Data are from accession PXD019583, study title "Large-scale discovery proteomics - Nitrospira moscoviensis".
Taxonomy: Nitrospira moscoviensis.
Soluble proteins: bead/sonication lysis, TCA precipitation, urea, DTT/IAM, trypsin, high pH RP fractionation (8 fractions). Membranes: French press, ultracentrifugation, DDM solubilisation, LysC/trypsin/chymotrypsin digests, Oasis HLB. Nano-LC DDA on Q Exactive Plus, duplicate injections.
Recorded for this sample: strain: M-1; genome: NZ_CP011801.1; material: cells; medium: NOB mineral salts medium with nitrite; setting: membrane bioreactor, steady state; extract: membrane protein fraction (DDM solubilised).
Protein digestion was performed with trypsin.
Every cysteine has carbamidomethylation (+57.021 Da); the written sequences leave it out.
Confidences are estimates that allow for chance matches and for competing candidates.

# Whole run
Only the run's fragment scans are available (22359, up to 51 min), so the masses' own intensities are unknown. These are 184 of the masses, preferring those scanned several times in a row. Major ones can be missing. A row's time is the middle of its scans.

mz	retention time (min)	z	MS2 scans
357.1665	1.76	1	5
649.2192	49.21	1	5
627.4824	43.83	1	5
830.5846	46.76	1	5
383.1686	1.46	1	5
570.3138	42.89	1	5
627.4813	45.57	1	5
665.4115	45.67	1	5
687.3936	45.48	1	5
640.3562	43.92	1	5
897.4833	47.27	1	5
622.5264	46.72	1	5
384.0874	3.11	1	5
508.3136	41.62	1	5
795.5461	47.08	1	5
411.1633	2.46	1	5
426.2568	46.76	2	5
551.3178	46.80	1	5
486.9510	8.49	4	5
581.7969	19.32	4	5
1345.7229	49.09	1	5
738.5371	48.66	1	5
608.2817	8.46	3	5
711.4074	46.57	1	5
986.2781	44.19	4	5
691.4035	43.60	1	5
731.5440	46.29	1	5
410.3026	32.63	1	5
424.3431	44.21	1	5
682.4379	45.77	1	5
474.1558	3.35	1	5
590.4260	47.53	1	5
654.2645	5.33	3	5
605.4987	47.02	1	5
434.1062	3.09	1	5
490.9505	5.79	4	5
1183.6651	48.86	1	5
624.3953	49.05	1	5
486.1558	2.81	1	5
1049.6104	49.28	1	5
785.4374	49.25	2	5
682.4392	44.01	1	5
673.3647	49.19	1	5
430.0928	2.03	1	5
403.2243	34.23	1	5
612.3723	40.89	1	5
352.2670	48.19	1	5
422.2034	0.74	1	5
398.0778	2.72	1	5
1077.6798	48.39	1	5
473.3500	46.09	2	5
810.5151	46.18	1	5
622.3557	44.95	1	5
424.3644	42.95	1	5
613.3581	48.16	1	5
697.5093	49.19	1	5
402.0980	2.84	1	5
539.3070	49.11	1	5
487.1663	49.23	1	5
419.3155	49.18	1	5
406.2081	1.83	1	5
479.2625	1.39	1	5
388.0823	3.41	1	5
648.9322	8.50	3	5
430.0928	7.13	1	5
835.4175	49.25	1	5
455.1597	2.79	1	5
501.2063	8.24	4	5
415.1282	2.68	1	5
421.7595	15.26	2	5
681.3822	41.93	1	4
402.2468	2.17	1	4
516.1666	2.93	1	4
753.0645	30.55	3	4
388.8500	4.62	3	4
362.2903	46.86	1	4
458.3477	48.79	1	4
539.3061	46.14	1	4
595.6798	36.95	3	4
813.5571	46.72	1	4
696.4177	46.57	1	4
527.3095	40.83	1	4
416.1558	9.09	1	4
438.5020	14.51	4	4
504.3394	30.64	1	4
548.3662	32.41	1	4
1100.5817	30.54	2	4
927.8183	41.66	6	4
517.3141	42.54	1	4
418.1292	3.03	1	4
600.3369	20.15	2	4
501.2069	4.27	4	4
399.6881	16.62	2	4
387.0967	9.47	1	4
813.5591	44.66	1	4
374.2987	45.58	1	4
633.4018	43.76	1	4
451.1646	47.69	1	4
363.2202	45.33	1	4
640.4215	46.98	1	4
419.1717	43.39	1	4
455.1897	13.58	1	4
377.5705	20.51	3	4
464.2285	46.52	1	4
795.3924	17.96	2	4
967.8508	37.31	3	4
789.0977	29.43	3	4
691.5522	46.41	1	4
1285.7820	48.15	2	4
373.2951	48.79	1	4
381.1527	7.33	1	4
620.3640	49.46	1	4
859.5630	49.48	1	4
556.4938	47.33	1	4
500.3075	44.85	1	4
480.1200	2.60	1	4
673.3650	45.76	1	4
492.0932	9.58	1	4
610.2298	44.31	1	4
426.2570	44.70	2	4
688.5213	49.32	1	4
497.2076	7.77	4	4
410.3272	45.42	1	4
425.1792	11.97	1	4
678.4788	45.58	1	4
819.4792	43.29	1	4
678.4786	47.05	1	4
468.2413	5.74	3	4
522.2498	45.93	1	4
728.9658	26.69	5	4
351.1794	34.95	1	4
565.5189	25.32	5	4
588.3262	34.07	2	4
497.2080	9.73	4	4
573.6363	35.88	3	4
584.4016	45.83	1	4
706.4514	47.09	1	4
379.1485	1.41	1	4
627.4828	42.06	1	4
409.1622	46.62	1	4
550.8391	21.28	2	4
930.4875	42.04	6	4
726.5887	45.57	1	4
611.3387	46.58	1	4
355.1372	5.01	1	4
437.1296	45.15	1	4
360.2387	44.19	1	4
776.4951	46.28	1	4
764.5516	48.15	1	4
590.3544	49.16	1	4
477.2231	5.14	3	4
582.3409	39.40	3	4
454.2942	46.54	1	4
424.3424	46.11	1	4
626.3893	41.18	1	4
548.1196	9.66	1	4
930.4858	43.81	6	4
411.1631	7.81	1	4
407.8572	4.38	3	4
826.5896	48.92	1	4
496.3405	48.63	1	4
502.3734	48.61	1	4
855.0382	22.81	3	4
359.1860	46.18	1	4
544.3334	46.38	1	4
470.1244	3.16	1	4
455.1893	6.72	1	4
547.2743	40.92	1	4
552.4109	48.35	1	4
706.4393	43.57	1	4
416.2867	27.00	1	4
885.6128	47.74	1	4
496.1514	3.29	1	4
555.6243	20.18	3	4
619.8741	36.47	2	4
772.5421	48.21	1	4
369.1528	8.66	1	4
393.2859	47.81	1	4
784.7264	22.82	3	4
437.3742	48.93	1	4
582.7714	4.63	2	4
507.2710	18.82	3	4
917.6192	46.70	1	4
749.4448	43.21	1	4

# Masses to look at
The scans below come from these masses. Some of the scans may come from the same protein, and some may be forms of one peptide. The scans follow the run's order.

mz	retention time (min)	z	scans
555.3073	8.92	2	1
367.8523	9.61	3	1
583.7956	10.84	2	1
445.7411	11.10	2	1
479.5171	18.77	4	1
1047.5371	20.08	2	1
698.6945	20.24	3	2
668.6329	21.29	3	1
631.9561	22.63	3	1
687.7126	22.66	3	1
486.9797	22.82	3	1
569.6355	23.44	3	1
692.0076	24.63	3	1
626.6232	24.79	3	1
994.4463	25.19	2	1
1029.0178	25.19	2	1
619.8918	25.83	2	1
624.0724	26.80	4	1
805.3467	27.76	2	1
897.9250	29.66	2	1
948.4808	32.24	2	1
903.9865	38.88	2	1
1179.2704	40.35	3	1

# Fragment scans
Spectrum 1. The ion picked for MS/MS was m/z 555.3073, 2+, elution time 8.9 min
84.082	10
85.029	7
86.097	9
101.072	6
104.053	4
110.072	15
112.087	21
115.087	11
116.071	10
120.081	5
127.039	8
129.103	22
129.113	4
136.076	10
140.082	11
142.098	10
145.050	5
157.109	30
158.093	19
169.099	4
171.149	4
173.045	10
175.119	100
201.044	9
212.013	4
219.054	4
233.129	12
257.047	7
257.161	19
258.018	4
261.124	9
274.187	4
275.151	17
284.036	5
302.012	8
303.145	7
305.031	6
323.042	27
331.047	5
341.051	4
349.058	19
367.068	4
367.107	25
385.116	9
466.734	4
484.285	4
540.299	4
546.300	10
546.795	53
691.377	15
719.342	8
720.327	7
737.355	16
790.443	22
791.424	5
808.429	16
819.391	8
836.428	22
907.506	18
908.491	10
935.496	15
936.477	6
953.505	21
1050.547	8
Peak identities: R-NH3 immonium = 112.087, a1 = 129.113, Y immonium = 136.076, y1-H2O = 157.109, y1-NH3 = 158.093, y1 = 175.119, y2-NH3 = 257.161, y2 = 274.187, b2-NH3 = 303.145, precursor-H2O++ = 546.300, precursor-NH3++ = 546.795, y7 = 691.377, b7-H2O = 719.342, b7-NH3 = 720.327, b7 = 737.355, y8 = 790.443, a8 = 808.429, b8 = 836.428, a9 = 907.506, b9 = 935.496, y9-NH3 = 936.477, y9 = 953.505
Sequence: RYVGSSSVVR, very strong

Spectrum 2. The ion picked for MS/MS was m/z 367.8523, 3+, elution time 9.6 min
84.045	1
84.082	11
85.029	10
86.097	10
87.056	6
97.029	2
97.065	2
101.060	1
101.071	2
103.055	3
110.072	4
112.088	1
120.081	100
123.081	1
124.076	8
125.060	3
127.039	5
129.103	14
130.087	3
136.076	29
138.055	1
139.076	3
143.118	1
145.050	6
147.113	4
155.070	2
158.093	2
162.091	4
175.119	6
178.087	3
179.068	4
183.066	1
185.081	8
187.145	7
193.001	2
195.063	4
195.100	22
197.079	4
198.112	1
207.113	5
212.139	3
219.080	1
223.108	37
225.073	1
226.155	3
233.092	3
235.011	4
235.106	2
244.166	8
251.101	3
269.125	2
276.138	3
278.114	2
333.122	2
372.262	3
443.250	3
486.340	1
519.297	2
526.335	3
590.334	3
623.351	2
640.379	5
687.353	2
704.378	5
Peak identities: K-NH3 immonium = 84.082, N immonium = 87.056, F immonium = 120.081, y1-H2O = 129.103, y1-NH3 = 130.087, Y immonium = 136.076, y1 = 147.113, a2 = 207.113, int AM(ox) = 219.080, int SY-CO = 223.108, y2-H2O = 226.155, int SY-H2O = 233.092, b2 = 235.106, y2 = 244.166, int SY = 251.101, int M(ox)K = 276.138, int YN = 278.114, int NAM(ox) = 333.122, y3 = 372.262, y4 = 519.297, y5-CH4SO = 526.335, y5 = 590.334, y6-CH4SO = 640.379, y6-NH3 = 687.353, y6 = 704.378
Sequence: FSYNAM(ox)KPK, very strong

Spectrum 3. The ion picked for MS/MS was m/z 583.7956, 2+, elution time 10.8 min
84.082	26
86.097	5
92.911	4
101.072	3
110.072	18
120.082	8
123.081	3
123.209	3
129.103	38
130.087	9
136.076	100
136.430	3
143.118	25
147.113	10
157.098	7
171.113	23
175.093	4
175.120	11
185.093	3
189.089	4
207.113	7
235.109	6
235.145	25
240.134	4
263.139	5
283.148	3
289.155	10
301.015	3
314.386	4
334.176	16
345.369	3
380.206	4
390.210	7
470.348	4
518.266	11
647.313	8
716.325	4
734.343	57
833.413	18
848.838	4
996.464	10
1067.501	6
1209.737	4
Peak identities: Q immonium = 101.072, Y immonium = 136.076, a2 = 143.118, b2 = 171.113, y1 = 175.120, int AY-CO = 207.113, int AY = 235.109, int YV-CO = 235.145, int YV = 263.139, b3 = 334.176, y4 = 390.210, y5 = 518.266, y6 = 647.313, y7-H2O = 716.325, y7 = 734.343, y8 = 833.413, y9 = 996.464, y10 = 1067.501
Sequence: VAYVSEQGSAR, very strong

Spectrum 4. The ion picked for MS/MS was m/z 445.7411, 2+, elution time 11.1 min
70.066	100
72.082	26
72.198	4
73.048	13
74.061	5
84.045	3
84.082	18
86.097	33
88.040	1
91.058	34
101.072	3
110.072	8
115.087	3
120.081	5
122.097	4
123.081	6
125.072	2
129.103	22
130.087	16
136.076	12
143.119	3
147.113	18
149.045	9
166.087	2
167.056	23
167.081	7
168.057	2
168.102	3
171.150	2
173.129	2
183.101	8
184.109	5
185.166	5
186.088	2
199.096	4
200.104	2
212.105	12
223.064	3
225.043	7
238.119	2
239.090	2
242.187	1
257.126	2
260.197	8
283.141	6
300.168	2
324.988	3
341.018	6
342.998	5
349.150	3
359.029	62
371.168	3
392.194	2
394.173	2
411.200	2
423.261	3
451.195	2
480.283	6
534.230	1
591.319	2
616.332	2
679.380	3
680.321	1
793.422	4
Peak identities: P immonium = 70.066, Q-NH3 immonium = 84.045, K-NH3 immonium = 84.082, L/I immonium = 86.097, Q immonium = 101.072, y1-H2O = 129.103, y1-NH3 = 130.087, Y immonium = 136.076, y1 = 147.113, a2 = 184.109, int NA = 186.088, int AQ = 200.104, b2 = 212.105, y2-H2O = 242.187, int AQG = 257.126, y2 = 260.197, b3 = 283.141, int QGY = 349.150, int NAQG = 371.168, b4-NH3 = 394.173, b4 = 411.200, y3 = 423.261, b5-NH3 = 451.195, y4 = 480.283, y5-NH3 = 591.319, y6 = 679.380, y7 = 793.422
Sequence: PNAQGYLK, very strong

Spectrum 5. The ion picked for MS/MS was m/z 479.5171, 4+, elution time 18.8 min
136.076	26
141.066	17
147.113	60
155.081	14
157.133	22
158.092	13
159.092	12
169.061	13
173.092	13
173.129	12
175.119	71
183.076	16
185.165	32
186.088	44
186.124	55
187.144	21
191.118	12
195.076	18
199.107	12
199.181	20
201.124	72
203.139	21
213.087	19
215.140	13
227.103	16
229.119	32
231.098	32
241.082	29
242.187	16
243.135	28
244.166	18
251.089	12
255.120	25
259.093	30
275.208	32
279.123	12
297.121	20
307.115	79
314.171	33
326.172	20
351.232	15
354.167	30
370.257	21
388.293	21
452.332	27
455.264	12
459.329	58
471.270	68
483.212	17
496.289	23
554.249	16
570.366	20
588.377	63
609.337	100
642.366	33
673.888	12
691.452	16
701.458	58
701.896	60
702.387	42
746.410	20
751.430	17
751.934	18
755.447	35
Peak identities: y1-NH3 = 158.092, y1 = 175.119, y3-H2O++ = 186.124, a2 = 201.124, b2 = 229.119, int PEV = 326.172, y8++ = 496.289, y10++ = 609.337, y12++ = 701.896, y13++ = 751.430, y13++ M+1 = 751.934
Sequence: VEANVGKPEVAFRETIR, strong

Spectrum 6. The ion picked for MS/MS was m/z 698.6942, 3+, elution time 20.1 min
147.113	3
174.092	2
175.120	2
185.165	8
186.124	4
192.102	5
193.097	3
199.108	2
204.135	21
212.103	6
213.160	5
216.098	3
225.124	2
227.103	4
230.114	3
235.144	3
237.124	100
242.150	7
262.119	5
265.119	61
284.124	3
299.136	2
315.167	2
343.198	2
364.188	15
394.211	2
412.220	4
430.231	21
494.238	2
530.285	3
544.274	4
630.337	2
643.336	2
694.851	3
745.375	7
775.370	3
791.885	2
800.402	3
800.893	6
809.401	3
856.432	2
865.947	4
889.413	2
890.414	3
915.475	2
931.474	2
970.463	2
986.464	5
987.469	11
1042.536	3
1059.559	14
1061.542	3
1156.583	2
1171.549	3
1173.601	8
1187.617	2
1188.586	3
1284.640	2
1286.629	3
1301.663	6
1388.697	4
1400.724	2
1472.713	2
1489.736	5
Peak identities: y1 = 147.113, int VL-CO = 185.165, y2-H2O = 186.124, int PE-CO = 199.108, y2 = 204.135, int NP = 212.103, int VL = 213.160, int SQ = 216.098, int PE = 227.103, int QT = 230.114, a2 = 237.124, int LQ = 242.150, b2 = 265.119, int PEG = 284.124, y3-H2O = 315.167, int LQT = 343.198, b3 = 364.188, y4-H2O = 412.220, y4 = 430.231, y9++ = 530.285, y5 = 544.274, int PYRVN = 630.337, y6 = 643.336, y12++ = 694.851, y13++ = 745.375, y14-H2O++ = 800.402, y14-NH3++ = 800.893, y14++ = 809.401, y15++ = 865.947, y16++ = 915.475, y9-NH3 = 1042.536, y9 = 1059.559, y10-NH3 = 1156.583, y10 = 1173.601, y11-NH3 = 1284.640, y11 = 1301.663, y12 = 1388.697, y13-NH3 = 1472.713, y13 = 1489.736
Sequence: TYVLQTSQNPYRVNPEGK, very strong

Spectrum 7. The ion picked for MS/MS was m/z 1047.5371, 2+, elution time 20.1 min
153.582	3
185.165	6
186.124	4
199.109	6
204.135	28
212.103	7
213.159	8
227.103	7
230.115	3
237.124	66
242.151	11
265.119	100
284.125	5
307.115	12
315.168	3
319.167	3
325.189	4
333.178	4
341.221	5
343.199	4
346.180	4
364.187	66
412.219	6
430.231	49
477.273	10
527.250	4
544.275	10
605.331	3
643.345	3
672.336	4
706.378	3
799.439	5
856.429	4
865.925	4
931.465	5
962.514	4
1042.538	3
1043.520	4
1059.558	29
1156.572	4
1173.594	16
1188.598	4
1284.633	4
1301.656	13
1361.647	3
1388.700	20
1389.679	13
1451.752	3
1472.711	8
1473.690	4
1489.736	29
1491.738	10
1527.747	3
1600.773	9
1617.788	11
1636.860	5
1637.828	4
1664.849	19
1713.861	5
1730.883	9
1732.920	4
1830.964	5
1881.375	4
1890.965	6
The same neutral mass as scan 6, at another charge and at about the same time. Recurring here: scan 6's y4, y5, y6, y9, y10, y11, y12 and y13.
Peak identities: int VL-CO = 185.165, y2-H2O = 186.124, int PE-CO = 199.109, y2 = 204.135, int NP = 212.103, int VL = 213.159, int PE = 227.103, int QT = 230.115, a2 = 237.124, int LQ = 242.151, b2 = 265.119, int PEG = 284.125, y3-H2O = 315.168, int LQT-H2O = 325.189, y3 = 333.178, int VLQ = 341.221, int LQT = 343.199, b3-H2O = 346.180, b3 = 364.187, y4-H2O = 412.219, y4 = 430.231, b4 = 477.273, y5-NH3 = 527.250, y5 = 544.275, b5 = 605.331, y6 = 643.345, b6 = 706.378, y7 = 799.439, y8 = 962.514, y9-NH3 = 1042.538, y9 = 1059.558, y10-NH3 = 1156.572, y10 = 1173.594, y11-NH3 = 1284.633, y11 = 1301.656, y12 = 1388.700, b12 = 1451.752, y13-NH3 = 1472.711, y13 = 1489.736, y14-NH3 = 1600.773, y14 = 1617.788, b14 = 1664.849, y15-NH3 = 1713.861, y15 = 1730.883, b16 = 1890.965
Sequence: TYVLQTSQNPYRVNPEGK, very strong

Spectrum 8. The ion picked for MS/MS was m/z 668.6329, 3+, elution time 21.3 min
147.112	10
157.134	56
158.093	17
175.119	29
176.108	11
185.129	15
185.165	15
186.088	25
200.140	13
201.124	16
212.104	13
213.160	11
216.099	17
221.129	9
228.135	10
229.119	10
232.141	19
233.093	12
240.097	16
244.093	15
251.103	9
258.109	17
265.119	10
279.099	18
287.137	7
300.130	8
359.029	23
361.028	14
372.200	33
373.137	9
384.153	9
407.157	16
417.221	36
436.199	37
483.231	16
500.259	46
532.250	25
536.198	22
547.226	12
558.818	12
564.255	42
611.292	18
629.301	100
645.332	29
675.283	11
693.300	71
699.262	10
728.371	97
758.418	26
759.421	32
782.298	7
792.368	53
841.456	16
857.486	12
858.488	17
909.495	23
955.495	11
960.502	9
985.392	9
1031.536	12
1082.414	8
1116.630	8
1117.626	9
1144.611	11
Peak identities: y1-NH3 = 158.093, y1 = 175.119, y2 = 232.141, a2 = 251.103, b2 = 279.099, int TNA = 287.137, int NAN = 300.130, y4-CH4SO = 372.200, int DQE = 373.137, b3 = 407.157, y4 = 436.199, y5-CH4SO = 500.259, b4 = 536.198, y5-NH3 = 547.226, y5 = 564.255, y6-CH4SO = 629.301, y6-H2O = 675.283, y6 = 693.300, b5 = 699.262, y7-CH4SO = 728.371, b6-H2O = 782.298, y7 = 792.368, y8-CH4SO = 841.456, y9-CH4SO = 955.495, b8 = 985.392, b9-NH3 = 1082.414
Sequence: YDQEYTNANIVEQGM(ox)GR, very strong
Looks chimeric with: AIYKRPEDGIVLIDQNR (3+), giving b2 = 185.129, y3 = 417.221, y4 = 532.250, y5 = 645.332, y6 = 758.418, y7 = 857.486, b7 = 858.488

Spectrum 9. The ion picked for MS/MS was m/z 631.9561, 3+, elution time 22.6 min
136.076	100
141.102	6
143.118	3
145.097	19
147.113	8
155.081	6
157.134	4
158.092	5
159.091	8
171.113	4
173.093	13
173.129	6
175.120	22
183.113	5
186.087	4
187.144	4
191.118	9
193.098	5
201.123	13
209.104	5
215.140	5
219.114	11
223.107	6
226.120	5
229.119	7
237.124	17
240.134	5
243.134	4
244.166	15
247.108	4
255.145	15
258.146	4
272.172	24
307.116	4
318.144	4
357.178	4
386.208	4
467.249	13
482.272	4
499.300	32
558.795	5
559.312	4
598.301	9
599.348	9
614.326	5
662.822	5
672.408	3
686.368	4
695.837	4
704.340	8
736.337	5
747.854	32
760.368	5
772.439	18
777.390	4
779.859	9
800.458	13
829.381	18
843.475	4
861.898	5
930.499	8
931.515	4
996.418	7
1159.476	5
Peak identities: Y immonium = 136.076, a2 = 145.097, b2-H2O = 155.081, y1-NH3 = 158.092, b2 = 173.093, y1 = 175.120, y2-NH3 = 255.145, y2 = 272.172, b3-H2O = 318.144, y7++ = 467.249, y4-NH3 = 482.272, y4 = 499.300, y9++ = 598.301, y5 = 614.326, y10++ = 662.822, y11-CH4SO++ = 704.340, y11++ = 736.337, y12-CH4SO++ = 747.854, y6-NH3 = 760.368, y6 = 777.390, y12++ = 779.859
Sequence: ATYSM(ox)EFDRYDQVPR, very strong

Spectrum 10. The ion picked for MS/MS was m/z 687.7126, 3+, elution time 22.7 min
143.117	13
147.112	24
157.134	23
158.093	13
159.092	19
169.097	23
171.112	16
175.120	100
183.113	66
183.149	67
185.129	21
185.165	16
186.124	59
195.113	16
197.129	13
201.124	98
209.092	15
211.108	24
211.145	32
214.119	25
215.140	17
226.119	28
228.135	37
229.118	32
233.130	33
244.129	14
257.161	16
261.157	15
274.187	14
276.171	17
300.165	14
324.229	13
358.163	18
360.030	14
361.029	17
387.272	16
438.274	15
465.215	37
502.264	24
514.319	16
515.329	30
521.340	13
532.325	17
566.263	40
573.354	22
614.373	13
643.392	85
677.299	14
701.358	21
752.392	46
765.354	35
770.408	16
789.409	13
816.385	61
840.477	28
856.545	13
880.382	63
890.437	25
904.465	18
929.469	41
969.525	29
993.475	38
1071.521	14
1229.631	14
Peak identities: y1 = 147.112, y2-NH3 = 244.129, y2 = 261.157, b2 = 276.171, y4 = 465.215, y5-CH4SO = 502.264, b4-H2O = 514.319, b4 = 532.325, y5 = 566.263, y6-NH3 = 677.299, y7-CH4SO = 701.358, y7 = 765.354, y8-CH4SO = 816.385, y8 = 880.382, y9-CH4SO = 929.469, y9 = 993.475
Sequence: KFKQPILNVLDAQTGM(ox)NK, very strong

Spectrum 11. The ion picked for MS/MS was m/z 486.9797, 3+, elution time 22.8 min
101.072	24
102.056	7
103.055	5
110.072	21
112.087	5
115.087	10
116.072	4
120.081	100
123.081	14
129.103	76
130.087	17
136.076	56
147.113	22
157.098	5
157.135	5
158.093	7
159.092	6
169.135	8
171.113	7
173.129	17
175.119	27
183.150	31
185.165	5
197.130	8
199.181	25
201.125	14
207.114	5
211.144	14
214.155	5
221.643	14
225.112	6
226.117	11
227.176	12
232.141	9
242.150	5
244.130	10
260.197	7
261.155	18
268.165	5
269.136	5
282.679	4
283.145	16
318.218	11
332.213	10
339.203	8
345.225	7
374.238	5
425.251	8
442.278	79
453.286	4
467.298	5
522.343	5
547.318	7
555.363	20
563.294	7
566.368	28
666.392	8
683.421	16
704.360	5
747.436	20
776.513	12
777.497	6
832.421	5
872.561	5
Peak identities: Q immonium = 101.072, R-NH3 immonium = 112.087, y1-NH3 = 158.093, b2 = 171.113, y1 = 175.119, a3 = 214.155, y4++ = 221.643, y2 = 232.141, b3 = 242.150, int PIG = 268.165, b7++ = 332.213, int PIQ = 339.203, y3 = 345.225, y4-NH3 = 425.251, y4 = 442.278, b5 = 467.298, y5 = 555.363, b6 = 566.368, y6-NH3 = 666.392, y6 = 683.421
Sequence: LGAKPVPIQIPIGR, very strong

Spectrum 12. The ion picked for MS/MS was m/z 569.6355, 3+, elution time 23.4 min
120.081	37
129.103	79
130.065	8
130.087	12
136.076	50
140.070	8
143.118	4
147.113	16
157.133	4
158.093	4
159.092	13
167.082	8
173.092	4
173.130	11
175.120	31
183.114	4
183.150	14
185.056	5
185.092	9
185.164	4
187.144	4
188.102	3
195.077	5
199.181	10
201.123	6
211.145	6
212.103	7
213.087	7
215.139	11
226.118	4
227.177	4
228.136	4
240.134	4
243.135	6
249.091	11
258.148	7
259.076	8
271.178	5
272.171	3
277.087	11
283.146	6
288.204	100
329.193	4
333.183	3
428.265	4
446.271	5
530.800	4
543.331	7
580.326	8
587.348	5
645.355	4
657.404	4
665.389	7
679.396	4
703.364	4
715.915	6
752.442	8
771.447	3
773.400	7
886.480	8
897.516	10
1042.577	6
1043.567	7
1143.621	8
Peak identities: Y immonium = 136.076, y1-NH3 = 158.093, y1 = 175.120, b2-CH4SO = 213.087, int TGV-H2O = 240.134, a2 = 249.091, int TGV = 258.148, b2-H2O = 259.076, y2-NH3 = 271.178, b2 = 277.087, y2 = 288.204, y9++ = 530.800, y10++ = 587.348, y12++ = 665.389, y13++ = 715.915, y6-NH3 = 752.442, y9-H2O = 1042.577, y9-NH3 = 1043.567
Sequence: M(ox)ETGVIAGYPLRDIR, strong

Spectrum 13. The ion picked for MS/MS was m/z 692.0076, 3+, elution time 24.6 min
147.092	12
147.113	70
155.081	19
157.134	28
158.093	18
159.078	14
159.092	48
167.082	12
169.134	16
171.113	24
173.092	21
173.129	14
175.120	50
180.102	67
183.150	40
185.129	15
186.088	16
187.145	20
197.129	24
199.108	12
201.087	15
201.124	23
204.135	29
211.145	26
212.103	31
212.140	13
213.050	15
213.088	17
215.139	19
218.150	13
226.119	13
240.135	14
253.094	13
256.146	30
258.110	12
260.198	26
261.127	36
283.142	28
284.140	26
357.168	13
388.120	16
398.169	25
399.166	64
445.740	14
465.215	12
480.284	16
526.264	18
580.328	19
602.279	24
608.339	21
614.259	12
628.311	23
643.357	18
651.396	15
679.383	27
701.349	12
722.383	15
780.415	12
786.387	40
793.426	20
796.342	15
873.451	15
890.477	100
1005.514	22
Against scan 4, this peptide measures about 1183.53 Da heavier. Recurring here: that scan's y1, y2, y4, y6 and y7.
Peak identities: y1 = 147.113, W immonium = 159.092, b2-CH4SO = 197.129, y2 = 260.198, b2 = 261.127, int PNA = 283.142, int PNAN(deam) = 398.169, int N(deam)PW = 399.166, y8++ = 445.740, y4 = 480.284, b9-H2O++ = 526.264, y5 = 608.339, y6 = 679.383, b7-CH4SO = 722.383, b7 = 786.387, y7 = 793.426, y8-NH3 = 873.451, y8 = 890.477, y9 = 1005.514
Sequence: LM(ox)KPNAN(deam)PWDPNAQGYLK, moderate / LM(ox)KPN(deam)ANPWDPNAQGYLK, very weak
Too few site-determining ions to place the modification firmly.

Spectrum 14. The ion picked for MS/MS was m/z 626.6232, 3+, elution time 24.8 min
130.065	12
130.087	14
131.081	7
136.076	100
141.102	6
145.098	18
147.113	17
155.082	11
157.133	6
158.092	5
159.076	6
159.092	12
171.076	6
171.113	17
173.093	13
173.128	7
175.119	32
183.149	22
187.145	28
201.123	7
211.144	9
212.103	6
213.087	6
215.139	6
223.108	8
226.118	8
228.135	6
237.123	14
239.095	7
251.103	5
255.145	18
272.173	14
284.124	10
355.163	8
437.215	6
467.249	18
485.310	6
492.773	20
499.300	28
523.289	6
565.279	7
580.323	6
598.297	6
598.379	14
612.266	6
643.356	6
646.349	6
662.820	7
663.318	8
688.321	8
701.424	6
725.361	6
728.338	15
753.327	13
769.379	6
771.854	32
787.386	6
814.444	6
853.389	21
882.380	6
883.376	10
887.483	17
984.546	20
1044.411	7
Compared with scan 9, this peptide measures about 16.00 Da lighter. The peaks in common include that scan's b2, y1, y2, y4, y7++, y9++ and y10++. Moved by the same mass, divided by the ion's charge: scan 9's y11++ to 728.338, y12++ to 771.854.
Peak identities: Y immonium = 136.076, a2 = 145.098, b2-H2O = 155.082, y1-NH3 = 158.092, b2 = 173.093, y1 = 175.119, int YS-CO = 223.108, int QV = 228.135, int YS = 251.103, y2-NH3 = 255.145, y2 = 272.173, y7++ = 467.249, y4 = 499.300, y9++ = 598.297, y10++ = 662.820, y10++ M+1 = 663.318, y11++ = 728.338, y12++ = 771.854, y13++ = 853.389
Sequence: ATYSMEFDRYDQVPR, very strong

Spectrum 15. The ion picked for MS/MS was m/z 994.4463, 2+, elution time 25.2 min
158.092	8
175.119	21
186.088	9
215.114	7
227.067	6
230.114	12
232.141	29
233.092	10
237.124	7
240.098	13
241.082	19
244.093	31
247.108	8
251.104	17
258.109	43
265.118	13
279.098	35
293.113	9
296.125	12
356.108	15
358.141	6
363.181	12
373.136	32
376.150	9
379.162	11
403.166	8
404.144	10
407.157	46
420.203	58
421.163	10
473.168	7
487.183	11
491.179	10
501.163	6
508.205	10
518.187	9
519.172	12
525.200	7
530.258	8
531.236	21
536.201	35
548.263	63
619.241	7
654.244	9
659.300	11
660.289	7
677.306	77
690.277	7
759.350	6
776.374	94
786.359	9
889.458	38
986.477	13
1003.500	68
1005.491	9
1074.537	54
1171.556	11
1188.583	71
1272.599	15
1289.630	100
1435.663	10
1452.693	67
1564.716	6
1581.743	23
Relative to scan 8, this peptide measures about 16.00 Da lighter. Shared peaks include that scan's b2, b3, b4, y1 and y2. Shifted by that mass: that scan's y4 to 420.203, y5 to 548.263, y6 to 677.306, y7 to 776.374.
Peak identities: y1-NH3 = 158.092, y1 = 175.119, int NA = 186.088, y2-NH3 = 215.114, int QE-CO = 230.114, y2 = 232.141, int YT-CO = 237.124, int QE-H2O = 240.098, int DQ = 244.093, int YT-H2O = 247.108, a2 = 251.104, int QE = 258.109, int YT = 265.118, b2 = 279.098, int EY = 293.113, y3 = 363.181, int DQE = 373.136, a3 = 379.162, b3 = 407.157, y4 = 420.203, a4 = 508.205, b4-H2O = 518.187, b4-NH3 = 519.172, y5-NH3 = 531.236, b4 = 536.201, y5 = 548.263, y6-H2O = 659.300, y6 = 677.306, y7-NH3 = 759.350, y7 = 776.374, y8 = 889.458, y9-NH3 = 986.477, y9 = 1003.500, y10 = 1074.537, y11-NH3 = 1171.556, y11 = 1188.583, y12-NH3 = 1272.599, y12 = 1289.630, y13-NH3 = 1435.663, y13 = 1452.693, y14-NH3 = 1564.716, y14 = 1581.743
Sequence: YDQEYTNANIVEQGMGR, very strong

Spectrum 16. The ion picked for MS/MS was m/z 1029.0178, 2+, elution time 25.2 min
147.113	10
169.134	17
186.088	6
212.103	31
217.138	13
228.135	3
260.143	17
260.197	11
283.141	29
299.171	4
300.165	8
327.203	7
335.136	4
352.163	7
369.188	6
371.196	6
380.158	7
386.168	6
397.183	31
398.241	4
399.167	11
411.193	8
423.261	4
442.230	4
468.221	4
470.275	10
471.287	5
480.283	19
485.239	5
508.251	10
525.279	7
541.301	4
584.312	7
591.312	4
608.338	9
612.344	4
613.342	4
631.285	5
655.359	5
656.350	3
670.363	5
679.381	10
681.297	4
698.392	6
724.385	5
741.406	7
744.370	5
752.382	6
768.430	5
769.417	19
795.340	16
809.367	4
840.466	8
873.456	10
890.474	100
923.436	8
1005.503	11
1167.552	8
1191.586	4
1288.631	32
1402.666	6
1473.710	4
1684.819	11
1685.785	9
Compared with scan 4, this peptide measures about 1166.55 Da heavier. The peaks in common include scan 4's y1, y2, y3, y4 and y6.
Peak identities: y1 = 147.113, int NA = 186.088, int PN = 212.103, a2 = 217.138, int MK = 260.143, y2 = 260.197, int PNA = 283.141, int PNAN = 397.183, int PWD = 399.167, y3 = 423.261, int PNAQG = 468.221, b4 = 470.275, y4 = 480.283, b5 = 584.312, y5-NH3 = 591.312, y5 = 608.338, int PNAQGY = 631.285, b6 = 655.359, y6 = 679.381, int PWDPNA = 681.297, a7 = 741.406, b7-NH3 = 752.382, b7 = 769.417, b15-NH3++ = 809.367, y8-NH3 = 873.456, y8 = 890.474, y9 = 1005.503, b10 = 1167.552, y10 = 1191.586, y11 = 1288.631, y12 = 1402.666, y13 = 1473.710, y15 = 1684.819
Sequence: LMKPNANPWDPNAQGYLK, very strong

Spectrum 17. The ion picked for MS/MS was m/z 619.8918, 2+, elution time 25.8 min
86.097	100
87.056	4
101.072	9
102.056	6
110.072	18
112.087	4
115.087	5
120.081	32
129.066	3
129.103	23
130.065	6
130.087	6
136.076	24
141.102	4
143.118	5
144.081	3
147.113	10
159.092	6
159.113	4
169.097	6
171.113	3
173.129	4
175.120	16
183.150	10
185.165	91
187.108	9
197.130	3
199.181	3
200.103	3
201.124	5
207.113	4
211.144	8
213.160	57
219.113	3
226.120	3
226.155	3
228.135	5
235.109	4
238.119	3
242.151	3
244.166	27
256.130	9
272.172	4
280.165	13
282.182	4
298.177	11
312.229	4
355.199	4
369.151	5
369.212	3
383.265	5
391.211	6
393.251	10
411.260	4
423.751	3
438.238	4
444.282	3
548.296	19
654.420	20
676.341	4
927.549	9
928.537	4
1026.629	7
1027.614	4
Peak identities: L/I immonium = 86.097, y1-H2O = 129.103, y1-NH3 = 130.087, y1 = 147.113, int VS-CO = 159.113, int VS-H2O = 169.097, int LS-CO = 173.129, int PL-CO = 183.150, a2 = 185.165, int VS = 187.108, int VP = 197.130, int LS = 201.124, int PL = 211.144, b2 = 213.160, y2-H2O = 226.155, y2 = 244.166, int PLS-H2O = 280.165, int PLS = 298.177, b3 = 312.229, int PLSI = 411.260, y4 = 444.282, y6 = 654.420, y9 = 927.549, y10 = 1026.629
Sequence: VIVSSVPLSIPK, very strong

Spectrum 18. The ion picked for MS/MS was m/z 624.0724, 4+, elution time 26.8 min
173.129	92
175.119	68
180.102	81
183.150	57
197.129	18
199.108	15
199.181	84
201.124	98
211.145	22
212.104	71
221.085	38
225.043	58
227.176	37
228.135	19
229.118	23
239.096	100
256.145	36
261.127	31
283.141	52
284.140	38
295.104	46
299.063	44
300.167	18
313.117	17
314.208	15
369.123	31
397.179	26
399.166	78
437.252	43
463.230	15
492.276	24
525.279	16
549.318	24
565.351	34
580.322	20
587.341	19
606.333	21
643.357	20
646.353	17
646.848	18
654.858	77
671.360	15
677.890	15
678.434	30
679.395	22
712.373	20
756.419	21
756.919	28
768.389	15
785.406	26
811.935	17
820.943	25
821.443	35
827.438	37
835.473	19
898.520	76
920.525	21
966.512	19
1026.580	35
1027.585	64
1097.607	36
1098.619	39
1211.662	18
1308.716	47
Peak identities: y1 = 175.119, b2-CH4SO = 197.129, b2 = 261.127, int PNA = 283.141, int PWD = 399.166, y3 = 437.252, y9++ = 549.318, y4 = 565.351, y10++ = 606.333, y11-NH3++ = 646.353, y11++ = 654.858, b6 = 671.360, y5 = 678.434, y12++ = 712.373, b7 = 785.406, y7 = 898.520, y8 = 1026.580, y8 M+1 = 1027.585, y9 = 1097.607, y9 M+1 = 1098.619, y10 = 1211.662, y11 = 1308.716
Sequence: LM(ox)KPNANPWDPNAQGYLKYVR picked at isotope +2, very strong

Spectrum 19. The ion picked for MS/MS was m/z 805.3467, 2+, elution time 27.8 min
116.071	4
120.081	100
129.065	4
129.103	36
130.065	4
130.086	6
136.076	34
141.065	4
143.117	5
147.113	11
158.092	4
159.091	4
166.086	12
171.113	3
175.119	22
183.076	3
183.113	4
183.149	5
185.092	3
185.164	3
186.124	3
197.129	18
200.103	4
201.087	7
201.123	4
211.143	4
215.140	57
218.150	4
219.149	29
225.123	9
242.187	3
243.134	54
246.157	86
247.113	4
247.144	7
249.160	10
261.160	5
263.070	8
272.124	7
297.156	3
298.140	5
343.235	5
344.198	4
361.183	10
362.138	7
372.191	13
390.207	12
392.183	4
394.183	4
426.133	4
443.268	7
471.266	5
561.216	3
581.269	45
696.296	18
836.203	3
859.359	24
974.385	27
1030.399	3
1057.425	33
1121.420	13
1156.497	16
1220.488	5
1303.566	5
Peak identities: F immonium = 120.081, Y immonium = 136.076, y1-NH3 = 158.092, y1 = 175.119, a2 = 215.140, int FV-CO = 219.149, b2-H2O = 225.123, b2 = 243.134, y2 = 246.157, int VM(ox) = 247.113, int FV = 247.144, int LF = 261.160, int M(ox)D = 263.070, y3 = 361.183, int VM(ox)D = 362.138, b3-H2O = 372.191, b3 = 390.207, int FVM(ox) = 394.183, int M(ox)DY = 426.133, b4-H2O = 471.266, y9++ = 561.216, y5 = 581.269, y6 = 696.296, y7 = 859.359, y8 = 974.385, y9-CH4SO = 1057.425, y9 = 1121.420, y10-CH4SO = 1156.497, y10 = 1220.488, y11-CH4SO = 1303.566
Sequence: ELFVM(ox)DYDGYDAR, very strong

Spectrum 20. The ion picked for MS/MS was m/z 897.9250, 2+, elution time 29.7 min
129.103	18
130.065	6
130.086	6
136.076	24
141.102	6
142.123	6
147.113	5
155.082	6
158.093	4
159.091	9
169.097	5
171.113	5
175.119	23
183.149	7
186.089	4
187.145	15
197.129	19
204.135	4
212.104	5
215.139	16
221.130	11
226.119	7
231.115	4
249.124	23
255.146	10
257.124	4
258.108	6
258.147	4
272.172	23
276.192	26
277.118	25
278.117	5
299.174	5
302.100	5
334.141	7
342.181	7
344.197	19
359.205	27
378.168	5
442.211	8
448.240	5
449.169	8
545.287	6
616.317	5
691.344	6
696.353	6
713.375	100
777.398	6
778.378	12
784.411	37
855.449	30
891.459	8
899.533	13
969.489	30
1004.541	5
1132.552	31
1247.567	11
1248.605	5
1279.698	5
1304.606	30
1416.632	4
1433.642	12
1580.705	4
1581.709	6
Peak identities: Y immonium = 136.076, int AP-CO = 141.102, y1-NH3 = 158.093, W immonium = 159.091, int AP = 169.097, y1 = 175.119, int NA = 186.089, a2 = 187.145, b2-H2O = 197.129, b2 = 215.139, int TF-CO = 221.130, int TF-H2O = 231.115, int TF = 249.124, y2-NH3 = 255.146, int NAA = 257.124, y2 = 272.172, int FE = 277.118, int EGD = 302.100, int FEG = 334.141, y3-NH3 = 342.181, b3-H2O = 344.197, y3 = 359.205, int TFE = 378.168, int PAWS = 442.211, int FEGD = 449.169, y4 = 545.287, y5 = 616.317, y6-NH3 = 696.353, y6 = 713.375, y7 = 784.411, y8 = 855.449, y9 = 969.489, y10 = 1132.552, y11 = 1247.567, y12 = 1304.606, y13-NH3 = 1416.632, y13 = 1433.642, y14 = 1580.705, y14 M+1 = 1581.709
Sequence: LTFEGDYNAAPAWSPR, very strong

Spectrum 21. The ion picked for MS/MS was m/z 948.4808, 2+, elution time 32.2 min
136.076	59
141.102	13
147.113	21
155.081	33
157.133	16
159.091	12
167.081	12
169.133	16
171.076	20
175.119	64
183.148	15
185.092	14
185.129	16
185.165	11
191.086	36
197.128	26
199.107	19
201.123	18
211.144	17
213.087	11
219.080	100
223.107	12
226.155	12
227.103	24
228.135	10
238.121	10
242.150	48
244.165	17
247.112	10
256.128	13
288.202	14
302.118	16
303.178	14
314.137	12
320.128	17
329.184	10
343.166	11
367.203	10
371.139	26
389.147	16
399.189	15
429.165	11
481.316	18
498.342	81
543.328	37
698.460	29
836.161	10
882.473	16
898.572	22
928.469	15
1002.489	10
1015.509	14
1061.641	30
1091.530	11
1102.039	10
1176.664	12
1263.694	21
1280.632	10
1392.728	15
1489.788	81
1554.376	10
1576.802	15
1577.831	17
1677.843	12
Peak identities: Y immonium = 136.076, b2-CH4SO = 155.081, int SP-H2O = 167.081, y1 = 175.119, int IP-CO = 183.148, int SP = 185.092, a2 = 191.086, int PE-CO = 199.107, int TV = 201.123, int IP = 211.144, b2 = 219.080, int PE = 227.103, b3-CH4SO = 256.128, y2 = 288.202, b3-H2O = 302.118, int SPE = 314.137, b3 = 320.128, b4-H2O = 389.147, int PESD = 429.165, y4-NH3 = 481.316, y4 = 498.342, y6 = 698.460, y8 = 898.572, y9 = 1061.641, y10 = 1176.664, y11 = 1263.694, y12 = 1392.728, y13 = 1489.788, y14 = 1576.802, y15 = 1677.843
Sequence: M(ox)ATSPESDYTVSIPLLR, very strong

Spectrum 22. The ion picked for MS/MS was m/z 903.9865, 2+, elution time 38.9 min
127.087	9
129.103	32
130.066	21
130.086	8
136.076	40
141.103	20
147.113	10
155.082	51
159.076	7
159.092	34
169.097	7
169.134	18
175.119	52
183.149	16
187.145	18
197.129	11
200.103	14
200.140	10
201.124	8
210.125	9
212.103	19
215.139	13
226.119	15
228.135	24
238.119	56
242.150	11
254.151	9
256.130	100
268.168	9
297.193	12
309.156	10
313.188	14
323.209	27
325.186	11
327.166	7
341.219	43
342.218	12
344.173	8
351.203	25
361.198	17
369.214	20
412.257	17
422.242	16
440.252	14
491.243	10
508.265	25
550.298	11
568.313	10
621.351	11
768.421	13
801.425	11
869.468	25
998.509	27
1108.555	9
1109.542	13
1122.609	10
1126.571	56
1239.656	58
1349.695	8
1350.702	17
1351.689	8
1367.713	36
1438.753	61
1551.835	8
Peak identities: a2 = 127.087, b2 = 155.082, int GT = 159.076, W immonium = 159.092, y1 = 175.119, int TI-CO = 187.145, int TI-H2O = 197.129, int AQ = 200.103, int TI = 215.139, a3 = 228.135, b3-H2O = 238.119, int QL = 242.150, b3 = 256.130, int IAQ = 313.188, a4 = 341.219, y2-NH3 = 344.173, b4-H2O = 351.203, y2 = 361.198, b4 = 369.214, a5 = 412.257, b5-H2O = 422.242, b5 = 440.252, y3-NH3 = 491.243, y3 = 508.265, b6-H2O = 550.298, b6 = 568.313, y4 = 621.351, y5 = 768.421, y6 = 869.468, y7 = 998.509, y8-H2O = 1108.555, y8-NH3 = 1109.542, y8 = 1126.571, y9 = 1239.656, y10-H2O = 1349.695, y10 = 1367.713, y11 = 1438.753, y12 = 1551.835
Sequence: PGTIAQLQETFIFWR, very strong

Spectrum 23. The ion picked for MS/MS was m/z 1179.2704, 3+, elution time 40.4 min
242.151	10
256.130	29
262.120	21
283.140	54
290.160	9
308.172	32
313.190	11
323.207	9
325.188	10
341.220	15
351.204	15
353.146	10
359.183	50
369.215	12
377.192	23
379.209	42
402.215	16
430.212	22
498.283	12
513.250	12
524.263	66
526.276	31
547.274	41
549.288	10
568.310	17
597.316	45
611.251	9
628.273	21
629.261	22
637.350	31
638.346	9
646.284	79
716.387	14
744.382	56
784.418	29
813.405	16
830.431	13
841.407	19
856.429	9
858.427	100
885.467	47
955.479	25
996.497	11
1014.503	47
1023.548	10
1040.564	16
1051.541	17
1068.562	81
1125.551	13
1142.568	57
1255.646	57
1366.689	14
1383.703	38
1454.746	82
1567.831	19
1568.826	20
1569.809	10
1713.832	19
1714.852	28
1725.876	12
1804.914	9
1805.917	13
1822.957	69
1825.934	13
Peak identities: int QL = 242.151, int PGT = 256.130, int FN = 262.120, int PAN = 283.140, b3-H2O = 290.160, b3 = 308.172, int IAQ = 313.190, int NPI = 325.188, y2-H2O = 359.183, int PGTI = 369.215, y2 = 377.192, b4 = 379.209, int AFNP = 430.212, a5 = 498.283, y3 = 524.263, b5 = 526.276, int PGTIAQ = 568.310, b6 = 597.316, y4 = 637.350, int PANFTD = 646.284, a7 = 716.387, b7 = 744.382, y5 = 784.418, a8 = 830.431, b8-NH3 = 841.407, b8 = 858.427, y6 = 885.467, b9 = 955.479, y7-H2O = 996.497, y7 = 1014.503, a10 = 1040.564, b10-NH3 = 1051.541, b10 = 1068.562, y8-NH3 = 1125.551, y8 = 1142.568, y9 = 1255.646, y10-NH3 = 1366.689, y10 = 1383.703, y11 = 1454.746, y12 = 1567.831, y12 M+1 = 1568.826, b16 = 1713.832, y14 = 1725.876, y15-H2O = 1804.914, y15-NH3 = 1805.917, y15 = 1822.957
Sequence: GLHAFAFNPIPANFTDPGTIAQLQETFIFW(ox)R, moderate

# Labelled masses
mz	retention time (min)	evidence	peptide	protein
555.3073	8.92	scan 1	RYVGSSSVVR	tolB
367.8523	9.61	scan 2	FSYNAM(ox)KPK	Putative monohem cytochrome c (A0A0K2GGE8)
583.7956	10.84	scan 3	VAYVSEQGSAR	tolB
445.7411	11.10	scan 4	PNAQGYLK	Putative monohem cytochrome c (A0A0K2GGE8)
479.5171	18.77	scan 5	VEANVGKPEVAFRETIR	fusA
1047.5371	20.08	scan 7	TYVLQTSQNPYRVNPEGK	Putative monohem cytochrome c (A0A0K2GGE8)
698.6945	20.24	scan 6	TYVLQTSQNPYRVNPEGK	Putative monohem cytochrome c (A0A0K2GGE8)
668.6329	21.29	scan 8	YDQEYTNANIVEQGM(ox)GR	Putative monohem cytochrome c (A0A0K2GGE8)
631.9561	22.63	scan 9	ATYSM(ox)EFDRYDQVPR	fusA
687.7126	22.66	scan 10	KFKQPILNVLDAQTGM(ox)NK	Putative monohem cytochrome c (A0A0K2GGE8)
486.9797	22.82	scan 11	LGAKPVPIQIPIGR	fusA
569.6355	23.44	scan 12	M(ox)ETGVIAGYPLRDIR	fusA
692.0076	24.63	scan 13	LM(ox)KPNAN(deam)PWDPNAQGYLK (site uncertain)	Putative monohem cytochrome c (A0A0K2GGE8)
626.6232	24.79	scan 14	ATYSMEFDRYDQVPR	fusA
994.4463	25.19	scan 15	YDQEYTNANIVEQGMGR	Putative monohem cytochrome c (A0A0K2GGE8)
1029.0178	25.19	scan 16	LMKPNANPWDPNAQGYLK	Putative monohem cytochrome c (A0A0K2GGE8)
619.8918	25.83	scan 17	VIVSSVPLSIPK	Phosphodiesterase/alkaline phosphatase D (A0A0K2G8U6)
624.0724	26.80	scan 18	LM(ox)KPNANPWDPNAQGYLKYVR picked at isotope +2	Putative monohem cytochrome c (A0A0K2GGE8)
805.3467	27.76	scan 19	ELFVM(ox)DYDGYDAR	tolB
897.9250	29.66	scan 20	LTFEGDYNAAPAWSPR	tolB
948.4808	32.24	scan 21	M(ox)ATSPESDYTVSIPLLR	Phosphodiesterase/alkaline phosphatase D (A0A0K2G8U6)
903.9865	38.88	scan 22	PGTIAQLQETFIFWR	Putative monohem cytochrome c (A0A0K2GGE8)
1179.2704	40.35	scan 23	GLHAFAFNPIPANFTDPGTIAQLQETFIFW(ox)R (uncertain)	Putative monohem cytochrome c (A0A0K2GGE8), if the peptide is right

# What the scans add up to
- Scans 1, 3, 19 and 20: 4 peptides of Protein TolB (tolB, A0A0K2GGW8). These scans cover residues 145-154, 179-202 and 337-352 of its 442 residues.
- Scans 2, 4, 6, 7, 8, 10, 13, 15, 16, 18 and 22: 8 peptides of Putative monohem cytochrome c (NITMOv2_3641, A0A0K2GGE8). These scans cover residues 122-139, 156-164, 188-243 and 281-295 of its 345 residues. Scan 23 may belong here too.
- Scans 5, 9, 11, 12 and 14: 4 peptides of Elongation factor G (fusA, A0A0K2G9I2). These scans cover residues 155-168, 471-487, 549-563 and 666-680 of its 693 residues.
- Scans 17 and 21: 2 peptides of Phosphodiesterase/alkaline phosphatase D (NITMOv2_0926, A0A0K2G8U6). These scans cover residues 99-115 and 349-360 of its 491 residues.